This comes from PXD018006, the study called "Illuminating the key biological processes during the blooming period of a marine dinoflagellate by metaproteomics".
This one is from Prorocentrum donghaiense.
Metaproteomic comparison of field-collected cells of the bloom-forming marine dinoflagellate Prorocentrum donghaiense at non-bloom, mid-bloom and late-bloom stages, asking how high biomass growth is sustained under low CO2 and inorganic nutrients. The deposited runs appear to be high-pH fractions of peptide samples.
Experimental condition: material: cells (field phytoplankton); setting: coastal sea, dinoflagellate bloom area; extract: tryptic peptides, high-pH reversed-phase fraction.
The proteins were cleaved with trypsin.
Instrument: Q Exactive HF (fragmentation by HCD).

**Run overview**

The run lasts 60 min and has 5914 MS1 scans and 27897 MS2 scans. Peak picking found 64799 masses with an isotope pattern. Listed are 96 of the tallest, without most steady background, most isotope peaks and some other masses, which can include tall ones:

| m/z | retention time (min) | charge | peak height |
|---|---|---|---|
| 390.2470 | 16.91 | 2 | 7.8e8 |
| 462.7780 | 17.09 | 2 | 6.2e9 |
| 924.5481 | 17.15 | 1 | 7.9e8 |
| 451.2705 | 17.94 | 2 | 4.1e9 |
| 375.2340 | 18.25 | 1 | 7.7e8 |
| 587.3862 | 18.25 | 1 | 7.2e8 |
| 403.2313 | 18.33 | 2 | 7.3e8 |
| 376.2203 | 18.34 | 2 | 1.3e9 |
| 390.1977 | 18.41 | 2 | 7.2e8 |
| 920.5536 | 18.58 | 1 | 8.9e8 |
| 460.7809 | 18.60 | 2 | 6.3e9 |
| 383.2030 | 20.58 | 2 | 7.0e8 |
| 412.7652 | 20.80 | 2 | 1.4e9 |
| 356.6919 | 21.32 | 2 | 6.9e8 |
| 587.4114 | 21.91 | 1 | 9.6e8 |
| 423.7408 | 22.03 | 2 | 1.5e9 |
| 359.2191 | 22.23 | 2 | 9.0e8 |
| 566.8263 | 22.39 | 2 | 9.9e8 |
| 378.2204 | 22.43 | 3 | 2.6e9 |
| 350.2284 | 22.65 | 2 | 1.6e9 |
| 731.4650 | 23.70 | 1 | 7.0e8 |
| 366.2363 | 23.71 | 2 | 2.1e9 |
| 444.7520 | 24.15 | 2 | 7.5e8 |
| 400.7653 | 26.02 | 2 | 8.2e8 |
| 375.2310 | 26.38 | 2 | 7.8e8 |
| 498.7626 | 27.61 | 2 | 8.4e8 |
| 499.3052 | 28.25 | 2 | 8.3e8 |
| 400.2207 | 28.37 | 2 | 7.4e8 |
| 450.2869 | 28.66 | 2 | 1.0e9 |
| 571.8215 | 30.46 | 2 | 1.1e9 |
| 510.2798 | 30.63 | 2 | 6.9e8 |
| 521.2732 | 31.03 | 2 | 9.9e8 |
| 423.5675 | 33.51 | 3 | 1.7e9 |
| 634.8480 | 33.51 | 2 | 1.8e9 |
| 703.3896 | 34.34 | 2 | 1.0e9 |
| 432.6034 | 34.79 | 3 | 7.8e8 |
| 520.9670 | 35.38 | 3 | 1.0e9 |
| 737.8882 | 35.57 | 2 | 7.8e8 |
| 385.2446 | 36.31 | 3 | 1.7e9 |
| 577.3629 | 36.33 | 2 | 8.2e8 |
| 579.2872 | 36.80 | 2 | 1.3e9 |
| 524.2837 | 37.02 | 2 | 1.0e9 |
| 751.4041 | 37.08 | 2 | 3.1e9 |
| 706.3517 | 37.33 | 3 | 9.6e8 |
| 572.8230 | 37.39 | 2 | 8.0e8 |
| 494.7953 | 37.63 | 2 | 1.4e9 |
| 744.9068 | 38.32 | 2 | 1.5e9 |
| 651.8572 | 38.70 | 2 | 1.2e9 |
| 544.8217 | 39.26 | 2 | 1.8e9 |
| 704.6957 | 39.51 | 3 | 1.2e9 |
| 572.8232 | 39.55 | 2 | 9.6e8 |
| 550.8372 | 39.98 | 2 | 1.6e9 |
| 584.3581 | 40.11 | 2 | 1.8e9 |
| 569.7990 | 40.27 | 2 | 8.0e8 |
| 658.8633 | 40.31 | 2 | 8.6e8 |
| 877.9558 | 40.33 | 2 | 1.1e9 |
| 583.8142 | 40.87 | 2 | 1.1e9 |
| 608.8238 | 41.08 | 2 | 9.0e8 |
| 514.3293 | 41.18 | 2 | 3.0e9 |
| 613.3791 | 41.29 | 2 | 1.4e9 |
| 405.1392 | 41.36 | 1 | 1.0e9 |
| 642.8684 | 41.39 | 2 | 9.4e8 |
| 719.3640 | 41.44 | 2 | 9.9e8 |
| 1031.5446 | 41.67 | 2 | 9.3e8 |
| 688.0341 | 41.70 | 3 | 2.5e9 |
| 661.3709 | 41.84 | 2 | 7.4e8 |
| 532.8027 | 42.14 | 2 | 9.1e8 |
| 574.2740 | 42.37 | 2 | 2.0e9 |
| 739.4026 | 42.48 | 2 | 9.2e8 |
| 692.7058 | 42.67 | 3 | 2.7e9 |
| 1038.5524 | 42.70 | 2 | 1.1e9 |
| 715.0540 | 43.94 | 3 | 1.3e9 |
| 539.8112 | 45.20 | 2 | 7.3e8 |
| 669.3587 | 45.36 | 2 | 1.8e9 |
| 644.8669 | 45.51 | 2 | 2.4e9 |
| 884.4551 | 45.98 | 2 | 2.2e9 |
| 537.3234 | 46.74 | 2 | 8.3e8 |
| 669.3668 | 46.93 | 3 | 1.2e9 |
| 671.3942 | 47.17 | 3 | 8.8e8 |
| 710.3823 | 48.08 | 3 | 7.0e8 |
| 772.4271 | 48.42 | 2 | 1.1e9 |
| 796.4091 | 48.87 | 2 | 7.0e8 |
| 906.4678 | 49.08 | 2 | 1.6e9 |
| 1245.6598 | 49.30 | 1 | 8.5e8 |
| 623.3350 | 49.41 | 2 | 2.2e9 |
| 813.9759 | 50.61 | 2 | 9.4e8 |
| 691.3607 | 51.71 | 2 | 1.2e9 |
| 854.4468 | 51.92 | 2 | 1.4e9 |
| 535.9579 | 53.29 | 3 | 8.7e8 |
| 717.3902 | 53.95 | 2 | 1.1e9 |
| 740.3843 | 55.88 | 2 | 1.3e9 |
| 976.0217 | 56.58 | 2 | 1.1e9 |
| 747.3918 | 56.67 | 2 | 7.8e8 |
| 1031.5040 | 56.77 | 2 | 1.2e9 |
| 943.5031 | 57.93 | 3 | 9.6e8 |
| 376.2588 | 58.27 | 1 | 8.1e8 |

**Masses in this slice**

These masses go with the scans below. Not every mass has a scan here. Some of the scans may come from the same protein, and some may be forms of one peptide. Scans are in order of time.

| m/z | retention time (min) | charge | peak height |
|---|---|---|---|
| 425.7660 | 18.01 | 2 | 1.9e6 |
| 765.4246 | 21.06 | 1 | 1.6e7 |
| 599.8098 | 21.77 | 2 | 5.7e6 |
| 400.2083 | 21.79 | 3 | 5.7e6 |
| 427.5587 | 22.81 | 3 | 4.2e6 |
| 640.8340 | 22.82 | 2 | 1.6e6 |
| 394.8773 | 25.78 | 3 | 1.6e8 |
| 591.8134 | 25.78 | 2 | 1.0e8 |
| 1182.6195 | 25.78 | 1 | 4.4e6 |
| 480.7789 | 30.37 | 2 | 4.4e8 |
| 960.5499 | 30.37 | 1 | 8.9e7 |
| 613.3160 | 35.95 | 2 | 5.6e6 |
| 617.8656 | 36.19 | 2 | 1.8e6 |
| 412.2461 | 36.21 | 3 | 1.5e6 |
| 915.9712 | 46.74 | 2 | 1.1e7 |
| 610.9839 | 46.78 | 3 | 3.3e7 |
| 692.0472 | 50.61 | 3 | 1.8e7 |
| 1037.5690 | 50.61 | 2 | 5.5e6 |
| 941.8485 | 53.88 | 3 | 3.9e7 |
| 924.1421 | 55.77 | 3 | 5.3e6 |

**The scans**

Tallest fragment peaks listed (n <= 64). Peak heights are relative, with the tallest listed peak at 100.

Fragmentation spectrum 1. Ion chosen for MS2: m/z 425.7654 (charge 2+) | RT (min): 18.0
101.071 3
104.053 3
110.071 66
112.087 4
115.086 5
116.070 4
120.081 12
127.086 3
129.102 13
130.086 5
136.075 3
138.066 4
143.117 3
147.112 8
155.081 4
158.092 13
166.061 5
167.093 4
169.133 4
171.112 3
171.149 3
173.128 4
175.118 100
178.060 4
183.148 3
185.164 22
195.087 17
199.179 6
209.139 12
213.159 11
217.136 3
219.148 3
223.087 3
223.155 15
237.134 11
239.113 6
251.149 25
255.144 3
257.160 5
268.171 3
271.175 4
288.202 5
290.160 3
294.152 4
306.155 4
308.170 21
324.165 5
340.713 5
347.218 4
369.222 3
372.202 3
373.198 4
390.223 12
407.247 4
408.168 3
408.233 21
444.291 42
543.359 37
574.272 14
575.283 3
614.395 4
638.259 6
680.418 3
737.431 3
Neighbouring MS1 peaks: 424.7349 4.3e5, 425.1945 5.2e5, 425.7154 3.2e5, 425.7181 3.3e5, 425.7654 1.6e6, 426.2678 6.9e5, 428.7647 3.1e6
Candidate: LGHVGIVR (firm, 98%)
Source protein: ANK_REP_REGION domain-containing protein (PCOR1329_LOCUS51425, A0ABN9UT47, Prorocentrum cordatum)
Peaks accounted for: 110.07 (Imm-H), 112.09 (Imm-R-NH3), 143.12 (a2+), 158.09 (y1-NH3+), 167.09 (internal GH-CO), 171.11 (b2+), 175.12 (y1+), 185.16 (internal IV-CO), 195.09 (internal GH), 209.14 (internal HV-CO), 213.16 (internal IV), 237.13 (internal HV), 257.16 (y2-NH3+), 290.16 (b3-H2O+), 308.17 (b3+), 340.71 (y6++), 369.22 (y7++), 444.29 (y4+), 543.36 (y5+), 680.42 (y6+)

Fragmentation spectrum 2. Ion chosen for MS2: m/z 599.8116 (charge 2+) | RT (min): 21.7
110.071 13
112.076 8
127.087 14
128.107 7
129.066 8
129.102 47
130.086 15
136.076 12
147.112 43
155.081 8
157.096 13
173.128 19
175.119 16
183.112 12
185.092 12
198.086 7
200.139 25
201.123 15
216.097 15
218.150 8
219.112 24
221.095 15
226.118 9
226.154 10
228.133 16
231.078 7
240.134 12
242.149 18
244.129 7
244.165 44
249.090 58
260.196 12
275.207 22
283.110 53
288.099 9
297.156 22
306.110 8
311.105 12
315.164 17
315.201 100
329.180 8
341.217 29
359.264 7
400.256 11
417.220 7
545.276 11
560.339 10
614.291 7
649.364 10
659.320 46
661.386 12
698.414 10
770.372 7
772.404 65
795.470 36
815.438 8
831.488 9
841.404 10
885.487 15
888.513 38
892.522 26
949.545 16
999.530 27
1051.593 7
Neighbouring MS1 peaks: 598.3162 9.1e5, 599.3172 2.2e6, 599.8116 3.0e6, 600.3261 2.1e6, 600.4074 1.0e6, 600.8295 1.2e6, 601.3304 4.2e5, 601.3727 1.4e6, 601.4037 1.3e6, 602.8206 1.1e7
Candidate: M(ox)YGGLTGLDKK (firm, 99%)
Source protein: phosphoglycerate mutase (2,3-diphosphoglycerate-dependent) (PCOR1329_LOCUS19983, A0ABN9REB1, Prorocentrum cordatum)
Peaks accounted for: 129.10 (y1-H2O+), 130.09 (y1-NH3+), 136.08 (Imm-Y), 147.11 (y1+), 275.21 (y2+), 283.11 (a2+), 311.11 (b2+), 560.34 (y5+), 661.39 (y6+), 831.49 (y8+), 888.51 (y9+)

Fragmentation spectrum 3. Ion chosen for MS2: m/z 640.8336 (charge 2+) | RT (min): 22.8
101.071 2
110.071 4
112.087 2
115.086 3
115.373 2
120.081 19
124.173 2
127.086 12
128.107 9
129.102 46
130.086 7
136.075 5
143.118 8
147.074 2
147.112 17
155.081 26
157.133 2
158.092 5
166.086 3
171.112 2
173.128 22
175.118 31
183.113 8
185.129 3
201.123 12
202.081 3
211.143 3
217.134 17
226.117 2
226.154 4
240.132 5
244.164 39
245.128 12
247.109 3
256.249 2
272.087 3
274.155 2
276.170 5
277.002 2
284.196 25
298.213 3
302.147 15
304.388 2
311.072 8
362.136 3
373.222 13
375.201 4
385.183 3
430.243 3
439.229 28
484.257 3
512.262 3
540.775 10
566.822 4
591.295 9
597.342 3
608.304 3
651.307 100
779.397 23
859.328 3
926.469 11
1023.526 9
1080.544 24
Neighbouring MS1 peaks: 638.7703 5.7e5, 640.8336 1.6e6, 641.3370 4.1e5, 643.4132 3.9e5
Candidate: VTGPFKPDTYR (firm, 99%)
Source protein: Adenosylhomocysteinase (PCOR1329_LOCUS9639, A0ABN9Q852, Prorocentrum cordatum)
Peaks accounted for: 112.09 (Imm-R-NH3), 120.08 (Imm-F), 127.09 (internal GP-CO), 136.08 (Imm-Y), 155.08 (internal GP), 158.09 (y1-NH3+), 173.13 (a2+), 175.12 (y1+), 183.11 (b2-H2O+), 201.12 (b2+), 217.13 (internal PF-CO), 226.15 (internal KP), 240.13 (b3-H2O+), 245.13 (internal PF), 276.17 (internal FK), 302.15 (internal GPF), 373.22 (internal PFK), 430.24 (internal GPFK), 439.23 (y3+), 484.26 (b5-H2O+), 512.26 (y8++), 540.78 (y9++), 591.30 (y10++), 651.31 (y5+), 779.40 (y6+), 926.47 (y7+), 1023.53 (y8+), 1080.54 (y9+)

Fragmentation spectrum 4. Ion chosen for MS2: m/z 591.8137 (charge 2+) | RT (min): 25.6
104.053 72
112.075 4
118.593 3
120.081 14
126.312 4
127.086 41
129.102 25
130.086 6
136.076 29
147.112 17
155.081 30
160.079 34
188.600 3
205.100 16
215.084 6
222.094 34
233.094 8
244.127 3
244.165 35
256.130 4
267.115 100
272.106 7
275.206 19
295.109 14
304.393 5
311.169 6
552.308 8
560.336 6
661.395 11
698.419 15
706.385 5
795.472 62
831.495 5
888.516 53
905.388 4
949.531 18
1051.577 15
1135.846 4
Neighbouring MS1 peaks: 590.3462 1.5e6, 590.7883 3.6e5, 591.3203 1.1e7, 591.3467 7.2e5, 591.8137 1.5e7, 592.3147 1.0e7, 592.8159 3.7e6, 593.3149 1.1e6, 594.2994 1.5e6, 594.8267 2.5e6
Against scan 2, this peptide measures about 16.00 Da lighter. Recurring here: scan 2's y1+, y2+, y5+, y6+, y8+ and y9+. Shifted by that mass: scan 2's b2+ to 295.11.
Candidate: MYGGLTGLDKK (firm, 99%)
Source protein: phosphoglycerate mutase (2,3-diphosphoglycerate-dependent) (PCOR1329_LOCUS19983, A0ABN9REB1, Prorocentrum cordatum)
Peaks accounted for: 104.05 (Imm-M), 129.10 (y1-H2O+), 130.09 (y1-NH3+), 136.08 (Imm-Y), 147.11 (y1+), 244.13 (internal DK), 267.12 (a2+), 275.21 (y2+), 295.11 (b2+), 560.34 (y5+), 661.40 (y6+), 831.50 (y8+), 888.52 (y9+), 1051.58 (y10+)

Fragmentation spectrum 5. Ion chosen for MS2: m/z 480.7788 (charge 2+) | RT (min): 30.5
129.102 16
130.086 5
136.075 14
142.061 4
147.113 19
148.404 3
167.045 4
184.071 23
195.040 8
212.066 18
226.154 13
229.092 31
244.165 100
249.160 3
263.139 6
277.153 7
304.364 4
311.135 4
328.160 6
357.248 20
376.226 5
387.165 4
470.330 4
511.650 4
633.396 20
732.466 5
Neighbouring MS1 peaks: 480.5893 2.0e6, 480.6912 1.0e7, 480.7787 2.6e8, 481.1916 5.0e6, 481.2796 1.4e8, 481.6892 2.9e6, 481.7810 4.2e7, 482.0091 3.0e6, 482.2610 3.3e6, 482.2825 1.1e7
Candidate: NNVYLLPK (firm, 99%)
Source protein: Adenosylhomocysteinase (PCOR1329_LOCUS9639, A0ABN9Q852, Prorocentrum cordatum)
Peaks accounted for: 129.10 (y1-H2O+), 130.09 (y1-NH3+), 136.08 (Imm-Y), 147.11 (y1+), 212.07 (b2-NH3+), 226.15 (y2-H2O+), 229.09 (b2+), 244.17 (y2+), 249.16 (internal YL-CO), 263.14 (internal VY), 277.15 (internal YL), 311.14 (b3-NH3+), 328.16 (b3+), 357.25 (y3+), 470.33 (y4+), 633.40 (y5+), 732.47 (y6+)

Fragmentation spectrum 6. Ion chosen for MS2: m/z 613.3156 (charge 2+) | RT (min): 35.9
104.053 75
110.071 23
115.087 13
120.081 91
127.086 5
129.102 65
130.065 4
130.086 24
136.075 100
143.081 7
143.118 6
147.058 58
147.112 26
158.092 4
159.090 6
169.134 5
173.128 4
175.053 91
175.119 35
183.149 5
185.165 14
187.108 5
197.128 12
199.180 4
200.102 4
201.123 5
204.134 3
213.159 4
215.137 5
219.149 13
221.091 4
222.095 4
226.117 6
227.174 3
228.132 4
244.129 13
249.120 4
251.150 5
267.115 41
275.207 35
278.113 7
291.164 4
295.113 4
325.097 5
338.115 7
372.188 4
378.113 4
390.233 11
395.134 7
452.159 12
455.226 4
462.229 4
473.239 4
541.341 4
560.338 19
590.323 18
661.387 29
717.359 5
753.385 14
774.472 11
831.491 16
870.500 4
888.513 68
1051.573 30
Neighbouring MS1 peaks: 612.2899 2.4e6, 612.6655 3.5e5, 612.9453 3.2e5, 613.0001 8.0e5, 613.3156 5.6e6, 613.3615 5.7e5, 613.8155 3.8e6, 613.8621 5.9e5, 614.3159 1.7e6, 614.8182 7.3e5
Compared with scan 4, this peptide measures about 43.00 Da heavier. Shared peaks include scan 4's y1+, y2+, y5+, y6+, y8+, y9+ and y10+. Moved by the same mass: scan 4's b2+ to 338.12.
Candidate: (carb)-MYGGLTGLDKK (good, 85%); alternatively other (speculative, 15%)
Source protein: phosphoglycerate mutase (2,3-diphosphoglycerate-dependent) (PCOR1329_LOCUS19983, A0ABN9REB1, Prorocentrum cordatum)
Peaks accounted for: 104.05 (Imm-M), 129.10 (y1-H2O+), 130.09 (y1-NH3+), 136.08 (Imm-Y), 147.06 (a1+), 147.11 (y1+), 175.05 (b1+), 197.13 (internal LT-H2O), 215.14 (internal LT), 221.09 (internal YG), 228.13 (internal GGL), 244.13 (internal DK), 275.21 (y2+), 278.11 (internal YGG), 338.12 (b2+), 390.23 (y3+), 395.13 (b3+), 452.16 (b4+), 560.34 (y5+), 661.39 (y6+), 774.47 (y7+), 831.49 (y8+), 870.50 (y9-H2O+), 888.51 (y9+), 1051.57 (y10+)

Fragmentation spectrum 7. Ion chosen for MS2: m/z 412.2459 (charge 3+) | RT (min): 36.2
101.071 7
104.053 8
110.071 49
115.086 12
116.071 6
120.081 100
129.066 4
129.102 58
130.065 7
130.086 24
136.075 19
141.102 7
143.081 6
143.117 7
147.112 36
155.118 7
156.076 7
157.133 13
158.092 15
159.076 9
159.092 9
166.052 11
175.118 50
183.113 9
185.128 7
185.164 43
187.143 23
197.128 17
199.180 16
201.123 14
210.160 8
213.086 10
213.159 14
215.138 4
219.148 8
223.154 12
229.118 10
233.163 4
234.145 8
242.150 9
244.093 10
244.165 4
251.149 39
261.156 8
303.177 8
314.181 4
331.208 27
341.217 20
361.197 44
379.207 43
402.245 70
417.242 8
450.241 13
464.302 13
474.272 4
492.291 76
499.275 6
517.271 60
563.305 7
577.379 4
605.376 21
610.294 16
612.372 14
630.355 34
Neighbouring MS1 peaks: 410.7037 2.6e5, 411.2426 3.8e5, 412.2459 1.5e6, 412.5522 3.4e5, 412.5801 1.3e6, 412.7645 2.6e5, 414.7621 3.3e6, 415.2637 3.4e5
Candidate: HLQILLDAGVR (firm, 99%)
Source protein: alpha-amylase (PCOR1329_LOCUS61394, A0ABN9VUP9, Prorocentrum cordatum)
Peaks accounted for: 101.07 (Imm-Q), 110.07 (Imm-H), 129.07 (internal AG), 158.09 (y1-NH3+), 175.12 (y1+), 201.12 (internal LD-CO), 223.15 (a2+), 229.12 (internal LD), 242.15 (internal LQ), 244.09 (internal DAG), 251.15 (b2+), 314.18 (y3-NH3+), 331.21 (y3+), 361.20 (b3-H2O+), 379.21 (b3+), 402.25 (y4+), 417.24 (b7++), 492.29 (b4+), 517.27 (y5+), 577.38 (a5+), 605.38 (b5+), 630.36 (y6+)

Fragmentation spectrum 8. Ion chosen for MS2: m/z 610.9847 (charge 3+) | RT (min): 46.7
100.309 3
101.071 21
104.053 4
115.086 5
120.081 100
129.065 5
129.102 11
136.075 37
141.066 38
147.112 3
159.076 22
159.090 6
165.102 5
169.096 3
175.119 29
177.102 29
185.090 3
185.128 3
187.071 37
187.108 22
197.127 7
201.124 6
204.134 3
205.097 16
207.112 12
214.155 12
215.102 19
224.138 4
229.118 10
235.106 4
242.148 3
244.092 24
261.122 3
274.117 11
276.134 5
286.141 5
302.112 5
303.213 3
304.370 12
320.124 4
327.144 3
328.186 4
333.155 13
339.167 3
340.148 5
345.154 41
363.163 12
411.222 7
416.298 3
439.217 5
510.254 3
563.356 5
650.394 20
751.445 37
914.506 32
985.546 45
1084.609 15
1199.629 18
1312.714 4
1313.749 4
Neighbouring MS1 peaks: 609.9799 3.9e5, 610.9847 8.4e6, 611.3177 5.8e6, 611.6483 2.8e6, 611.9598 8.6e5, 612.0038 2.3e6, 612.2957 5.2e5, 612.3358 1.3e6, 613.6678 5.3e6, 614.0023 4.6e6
Candidate: ADGFQIDVAYTSFLKR (firm, 99%)
Source protein: phosphoglycerate mutase (2,3-diphosphoglycerate-dependent) (PCOR1329_LOCUS19983, A0ABN9REB1, Prorocentrum cordatum)
Peaks accounted for: 101.07 (Imm-Q), 120.08 (Imm-F), 136.08 (Imm-Y), 159.08 (a2+), 175.12 (y1+), 177.10 (internal GF-CO), 187.07 (b2+), 187.11 (internal DV-CO), 201.12 (internal ID-CO), 205.10 (internal GF), 207.11 (internal AY-CO), 214.16 (internal QI-CO), 215.10 (internal DV), 229.12 (internal ID), 235.11 (internal AY), 242.15 (internal QI), 244.09 (b3+), 276.13 (internal FQ), 286.14 (internal DVA), 303.21 (y2+), 320.12 (internal DGF), 328.19 (internal IDV), 333.16 (internal GFQ), 416.30 (y3+), 563.36 (y4+), 650.39 (y5+), 751.45 (y6+), 914.51 (y7+), 985.55 (y8+), 1084.61 (y9+), 1199.63 (y10+), 1312.71 (y11+)

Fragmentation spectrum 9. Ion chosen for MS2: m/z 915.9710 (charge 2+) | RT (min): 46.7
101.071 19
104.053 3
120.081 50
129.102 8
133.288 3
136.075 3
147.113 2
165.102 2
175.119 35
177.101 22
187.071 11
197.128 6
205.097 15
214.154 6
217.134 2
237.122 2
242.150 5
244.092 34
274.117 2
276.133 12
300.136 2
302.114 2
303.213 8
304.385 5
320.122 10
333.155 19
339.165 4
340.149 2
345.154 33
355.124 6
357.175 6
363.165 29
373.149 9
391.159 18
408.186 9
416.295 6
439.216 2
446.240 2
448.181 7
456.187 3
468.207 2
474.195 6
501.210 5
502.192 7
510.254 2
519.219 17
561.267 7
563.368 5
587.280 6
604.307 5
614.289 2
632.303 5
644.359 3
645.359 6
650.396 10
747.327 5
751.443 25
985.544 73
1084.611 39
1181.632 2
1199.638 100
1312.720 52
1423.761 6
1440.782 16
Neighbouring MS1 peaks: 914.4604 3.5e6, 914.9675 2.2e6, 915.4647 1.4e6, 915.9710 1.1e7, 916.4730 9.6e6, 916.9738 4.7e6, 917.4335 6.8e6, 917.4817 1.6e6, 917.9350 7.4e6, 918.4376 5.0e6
Same neutral mass as scan 8, at another charge and at about the same time. Shared peaks include that scan's y3+, y4+, y5+, y6+, y8+, y9+, y10+ and y11+.
Candidate: ADGFQIDVAYTSFLKR (firm, 99%)
Source protein: phosphoglycerate mutase (2,3-diphosphoglycerate-dependent) (PCOR1329_LOCUS19983, A0ABN9REB1, Prorocentrum cordatum)
Peaks accounted for: 101.07 (Imm-Q), 120.08 (Imm-F), 136.08 (Imm-Y), 175.12 (y1+), 177.10 (internal GF-CO), 187.07 (b2+), 205.10 (internal GF), 214.15 (internal QI-CO), 242.15 (internal QI), 244.09 (b3+), 276.13 (internal FQ), 303.21 (y2+), 320.12 (internal DGF), 333.16 (internal GFQ), 357.18 (internal QID), 363.17 (a4+), 373.15 (b4-H2O+), 391.16 (b4+), 416.30 (y3+), 446.24 (internal GFQI), 448.18 (internal DGFQ), 501.21 (b5-H2O+), 502.19 (b5-NH3+), 519.22 (b5+), 563.37 (y4+), 604.31 (a6+), 614.29 (b6-H2O+), 632.30 (b6+), 650.40 (y5+), 747.33 (b7+), 751.44 (y6+), 985.54 (y8+), 1084.61 (y9+), 1181.63 (y10-H2O+), 1199.64 (y10+), 1312.72 (y11+), 1423.76 (y12-NH3+), 1440.78 (y12+)

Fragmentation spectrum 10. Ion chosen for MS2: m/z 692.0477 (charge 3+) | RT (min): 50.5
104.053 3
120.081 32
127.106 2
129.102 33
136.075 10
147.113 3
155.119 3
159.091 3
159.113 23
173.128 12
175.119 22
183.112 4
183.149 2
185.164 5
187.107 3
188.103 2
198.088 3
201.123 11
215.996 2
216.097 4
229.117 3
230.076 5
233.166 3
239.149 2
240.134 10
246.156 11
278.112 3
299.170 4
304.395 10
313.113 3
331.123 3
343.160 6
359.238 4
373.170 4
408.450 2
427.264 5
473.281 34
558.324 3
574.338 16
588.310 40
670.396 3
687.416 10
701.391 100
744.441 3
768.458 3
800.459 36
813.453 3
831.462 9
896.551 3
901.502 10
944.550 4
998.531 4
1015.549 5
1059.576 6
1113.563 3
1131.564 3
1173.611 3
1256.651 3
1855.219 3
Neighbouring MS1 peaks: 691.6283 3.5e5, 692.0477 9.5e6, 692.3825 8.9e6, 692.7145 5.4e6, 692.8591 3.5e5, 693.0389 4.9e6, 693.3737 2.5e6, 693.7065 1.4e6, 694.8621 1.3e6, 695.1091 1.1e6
Candidate: KQGLFLGSLDNTVLDNIAR (firm, 99%)
Source protein: Glutamate-1-semialdehyde 2,1-aminomutase (PCOR1329_LOCUS57380, A0ABN9VEP5, Prorocentrum cordatum)
Peaks accounted for: 120.08 (b2-H2O++), 173.13 (internal SL-CO), 175.12 (y1+), 183.11 (internal SL-H2O), 188.10 (internal NT-CO), 198.09 (internal NT-H2O), 201.12 (internal SL), 216.10 (internal NT), 229.12 (internal LD), 230.08 (internal DN), 239.15 (b2-H2O+), 240.13 (b2-NH3+), 246.16 (y2+), 299.17 (internal QGL), 313.11 (internal DNT-H2O), 331.12 (internal DNT), 343.16 (internal LDN), 359.24 (y3+), 373.17 (internal GSLD), 427.26 (b4+), 473.28 (y4+), 574.34 (b5+), 588.31 (y5+), 670.40 (b6-NH3+), 687.42 (b6+), 701.39 (y6+), 744.44 (b7+), 800.46 (y7+), 813.45 (b8-H2O+), 831.46 (b8+), 901.50 (y8+), 944.55 (b9+), 998.53 (y9-NH3+), 1015.55 (y9+), 1059.58 (b10+), 1113.56 (y10-NH3+), 1173.61 (b11+), 1256.65 (b12-H2O+)

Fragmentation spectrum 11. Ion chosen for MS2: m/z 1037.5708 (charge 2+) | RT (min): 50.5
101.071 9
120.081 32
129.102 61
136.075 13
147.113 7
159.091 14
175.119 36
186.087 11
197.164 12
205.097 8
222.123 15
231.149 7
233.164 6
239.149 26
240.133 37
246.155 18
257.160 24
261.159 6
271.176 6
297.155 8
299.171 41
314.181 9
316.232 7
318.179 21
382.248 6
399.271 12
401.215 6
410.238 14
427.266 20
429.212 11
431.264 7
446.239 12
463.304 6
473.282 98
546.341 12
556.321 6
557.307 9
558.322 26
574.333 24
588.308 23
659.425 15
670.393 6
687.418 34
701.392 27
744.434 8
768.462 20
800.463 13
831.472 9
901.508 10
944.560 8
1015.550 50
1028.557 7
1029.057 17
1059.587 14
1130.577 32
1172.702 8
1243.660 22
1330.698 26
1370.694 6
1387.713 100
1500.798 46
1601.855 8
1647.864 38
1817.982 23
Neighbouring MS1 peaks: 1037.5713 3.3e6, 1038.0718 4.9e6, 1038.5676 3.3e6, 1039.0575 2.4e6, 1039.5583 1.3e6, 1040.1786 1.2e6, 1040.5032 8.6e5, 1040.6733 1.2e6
Same neutral mass as scan 10, at another charge and at about the same time. The peaks in common include that scan's y1+, y2+, y4+, y5+, y6+, y7+, y8+ and y9+.
Candidate: KQGLFLGSLDNTVLDNIAR (firm, 99%)
Source protein: Glutamate-1-semialdehyde 2,1-aminomutase (PCOR1329_LOCUS57380, A0ABN9VEP5, Prorocentrum cordatum)
Peaks accounted for: 101.07 (Imm-Q), 120.08 (Imm-F), 175.12 (y1+), 186.09 (internal QG), 233.16 (internal LF-CO), 239.15 (b2-H2O+), 240.13 (b2-NH3+), 246.16 (y2+), 257.16 (b2+), 261.16 (internal LF), 297.16 (b3-NH3+), 299.17 (internal QGL), 314.18 (b3+), 318.18 (internal GLF), 399.27 (a4+), 410.24 (b4-NH3+), 427.27 (b4+), 431.26 (internal GLFL), 446.24 (internal QGLF), 473.28 (y4+), 546.34 (a5+), 556.32 (b5-H2O+), 557.31 (b5-NH3+), 574.33 (b5+), 588.31 (y5+), 659.43 (a6+), 670.39 (b6-NH3+), 687.42 (b6+), 701.39 (y6+), 744.43 (b7+), 800.46 (y7+), 831.47 (b8+), 901.51 (y8+), 944.56 (b9+), 1015.55 (y9+), 1028.56 (precursor-H2O++), 1029.06 (precursor-NH3++), 1059.59 (b10+), 1130.58 (y10+), 1243.66 (y11+), 1330.70 (y12+), 1370.69 (y13-NH3+), 1387.71 (y13+), 1500.80 (y14+), 1601.86 (b15+), 1647.86 (y15+), 1817.98 (y17+)

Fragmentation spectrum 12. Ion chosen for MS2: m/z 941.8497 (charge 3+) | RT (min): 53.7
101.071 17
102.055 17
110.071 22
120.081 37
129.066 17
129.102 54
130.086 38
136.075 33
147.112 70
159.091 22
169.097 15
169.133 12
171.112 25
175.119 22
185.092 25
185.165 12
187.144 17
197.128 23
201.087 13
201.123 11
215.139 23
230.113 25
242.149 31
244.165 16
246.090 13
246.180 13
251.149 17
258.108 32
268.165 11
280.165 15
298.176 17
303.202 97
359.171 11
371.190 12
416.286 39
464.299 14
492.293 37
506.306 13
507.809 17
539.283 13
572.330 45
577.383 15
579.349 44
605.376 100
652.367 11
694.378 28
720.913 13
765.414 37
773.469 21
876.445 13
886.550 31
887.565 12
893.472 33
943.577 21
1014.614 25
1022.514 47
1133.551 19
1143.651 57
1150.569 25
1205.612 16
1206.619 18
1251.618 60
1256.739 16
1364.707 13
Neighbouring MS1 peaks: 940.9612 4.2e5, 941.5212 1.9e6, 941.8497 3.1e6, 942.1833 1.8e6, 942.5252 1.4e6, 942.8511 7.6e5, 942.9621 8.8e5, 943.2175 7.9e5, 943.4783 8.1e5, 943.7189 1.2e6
Candidate: VAALHLPALGAELTTLTKEQADYIGVK picked at isotope +1 (good, 90%)
Source protein: Adenosylhomocysteinase (PCOR1329_LOCUS9639, A0ABN9Q852, Prorocentrum cordatum)
Peaks accounted for: 101.07 (Imm-Q), 102.06 (Imm-E), 110.07 (Imm-H), 129.07 (internal GA), 129.10 (y1-H2O+), 130.09 (y1-NH3+), 136.08 (Imm-Y), 147.11 (y1+), 169.10 (internal PA), 171.11 (b2+), 187.14 (internal LT-CO), 197.13 (internal LT-H2O), 201.09 (internal AE), 215.14 (internal LT), 230.11 (internal EQ-CO), 242.15 (b3+), 246.18 (y2+), 251.15 (internal LH), 258.11 (internal EQ), 303.20 (y3+), 371.19 (internal LGAE), 416.29 (y4+), 464.30 (a5+), 492.29 (b5+), 507.81 (b11++), 539.28 (internal PALGAE), 572.33 (b12++), 577.38 (a6+), 579.35 (y5+), 605.38 (b6+), 694.38 (y6+), 720.91 (b15-H2O++), 765.41 (y7+), 773.47 (b8+), 876.45 (y8-NH3+), 886.55 (b9+), 893.47 (y8+), 943.58 (b10+), 1014.61 (b11+), 1022.51 (y9+), 1143.65 (b12+), 1256.74 (b13+)

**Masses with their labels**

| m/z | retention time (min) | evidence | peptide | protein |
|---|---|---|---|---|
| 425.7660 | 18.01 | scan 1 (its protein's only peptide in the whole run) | LGHVGIVR | ANK_REP_REGION domain-containing protein (A0ABN9UT47) (rests on one peptide) |
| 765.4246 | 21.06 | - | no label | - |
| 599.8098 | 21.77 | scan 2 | M(ox)YGGLTGLDKK | phosphoglycerate mutase (2,3-diphosphoglycerate-dependent) (A0ABN9REB1) |
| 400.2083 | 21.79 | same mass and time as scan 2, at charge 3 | M(ox)YGGLTGLDKK | phosphoglycerate mutase (2,3-diphosphoglycerate-dependent) (A0ABN9REB1) |
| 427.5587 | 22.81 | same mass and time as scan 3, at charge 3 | VTGPFKPDTYR | Adenosylhomocysteinase (A0ABN9Q852) |
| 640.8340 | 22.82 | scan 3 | VTGPFKPDTYR | Adenosylhomocysteinase (A0ABN9Q852) |
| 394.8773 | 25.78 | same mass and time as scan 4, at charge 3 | MYGGLTGLDKK | phosphoglycerate mutase (2,3-diphosphoglycerate-dependent) (A0ABN9REB1) |
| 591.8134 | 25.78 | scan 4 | MYGGLTGLDKK | phosphoglycerate mutase (2,3-diphosphoglycerate-dependent) (A0ABN9REB1) |
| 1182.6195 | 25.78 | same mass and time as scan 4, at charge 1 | MYGGLTGLDKK | phosphoglycerate mutase (2,3-diphosphoglycerate-dependent) (A0ABN9REB1) |
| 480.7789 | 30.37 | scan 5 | NNVYLLPK | Adenosylhomocysteinase (A0ABN9Q852) |
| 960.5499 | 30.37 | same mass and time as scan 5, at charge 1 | NNVYLLPK | Adenosylhomocysteinase (A0ABN9Q852) |
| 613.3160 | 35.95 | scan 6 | (carb)-MYGGLTGLDKK | phosphoglycerate mutase (2,3-diphosphoglycerate-dependent) (A0ABN9REB1) |
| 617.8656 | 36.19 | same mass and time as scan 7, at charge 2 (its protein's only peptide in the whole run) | HLQILLDAGVR | alpha-amylase (A0ABN9VUP9) (rests on one peptide) |
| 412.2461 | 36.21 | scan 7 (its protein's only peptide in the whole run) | HLQILLDAGVR | alpha-amylase (A0ABN9VUP9) (rests on one peptide) |
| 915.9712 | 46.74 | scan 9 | ADGFQIDVAYTSFLKR | phosphoglycerate mutase (2,3-diphosphoglycerate-dependent) (A0ABN9REB1) |
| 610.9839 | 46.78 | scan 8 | ADGFQIDVAYTSFLKR | phosphoglycerate mutase (2,3-diphosphoglycerate-dependent) (A0ABN9REB1) |
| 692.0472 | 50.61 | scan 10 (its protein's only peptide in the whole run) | KQGLFLGSLDNTVLDNIAR | Glutamate-1-semialdehyde 2,1-aminomutase (A0ABN9VEP5) (rests on one peptide) |
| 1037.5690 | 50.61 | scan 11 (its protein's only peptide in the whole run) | KQGLFLGSLDNTVLDNIAR | Glutamate-1-semialdehyde 2,1-aminomutase (A0ABN9VEP5) (rests on one peptide) |
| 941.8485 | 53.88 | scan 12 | VAALHLPALGAELTTLTKEQADYIGVK picked at isotope +1 | Adenosylhomocysteinase (A0ABN9Q852) |
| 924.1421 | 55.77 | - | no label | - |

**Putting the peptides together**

- Scans 2, 4, 6, 8 and 9: 2 peptides of phosphoglycerate mutase (2,3-diphosphoglycerate-dependent) (PCOR1329_LOCUS19983, A0ABN9REB1, Prorocentrum cordatum). These scans cover residues 8-23 and 52-62 of its 143 residues.
- Scans 3, 5 and 12: 3 peptides of Adenosylhomocysteinase (PCOR1329_LOCUS9639, A0ABN9Q852, Prorocentrum cordatum). These scans cover residues 423-430 and 436-473 of its 474 residues.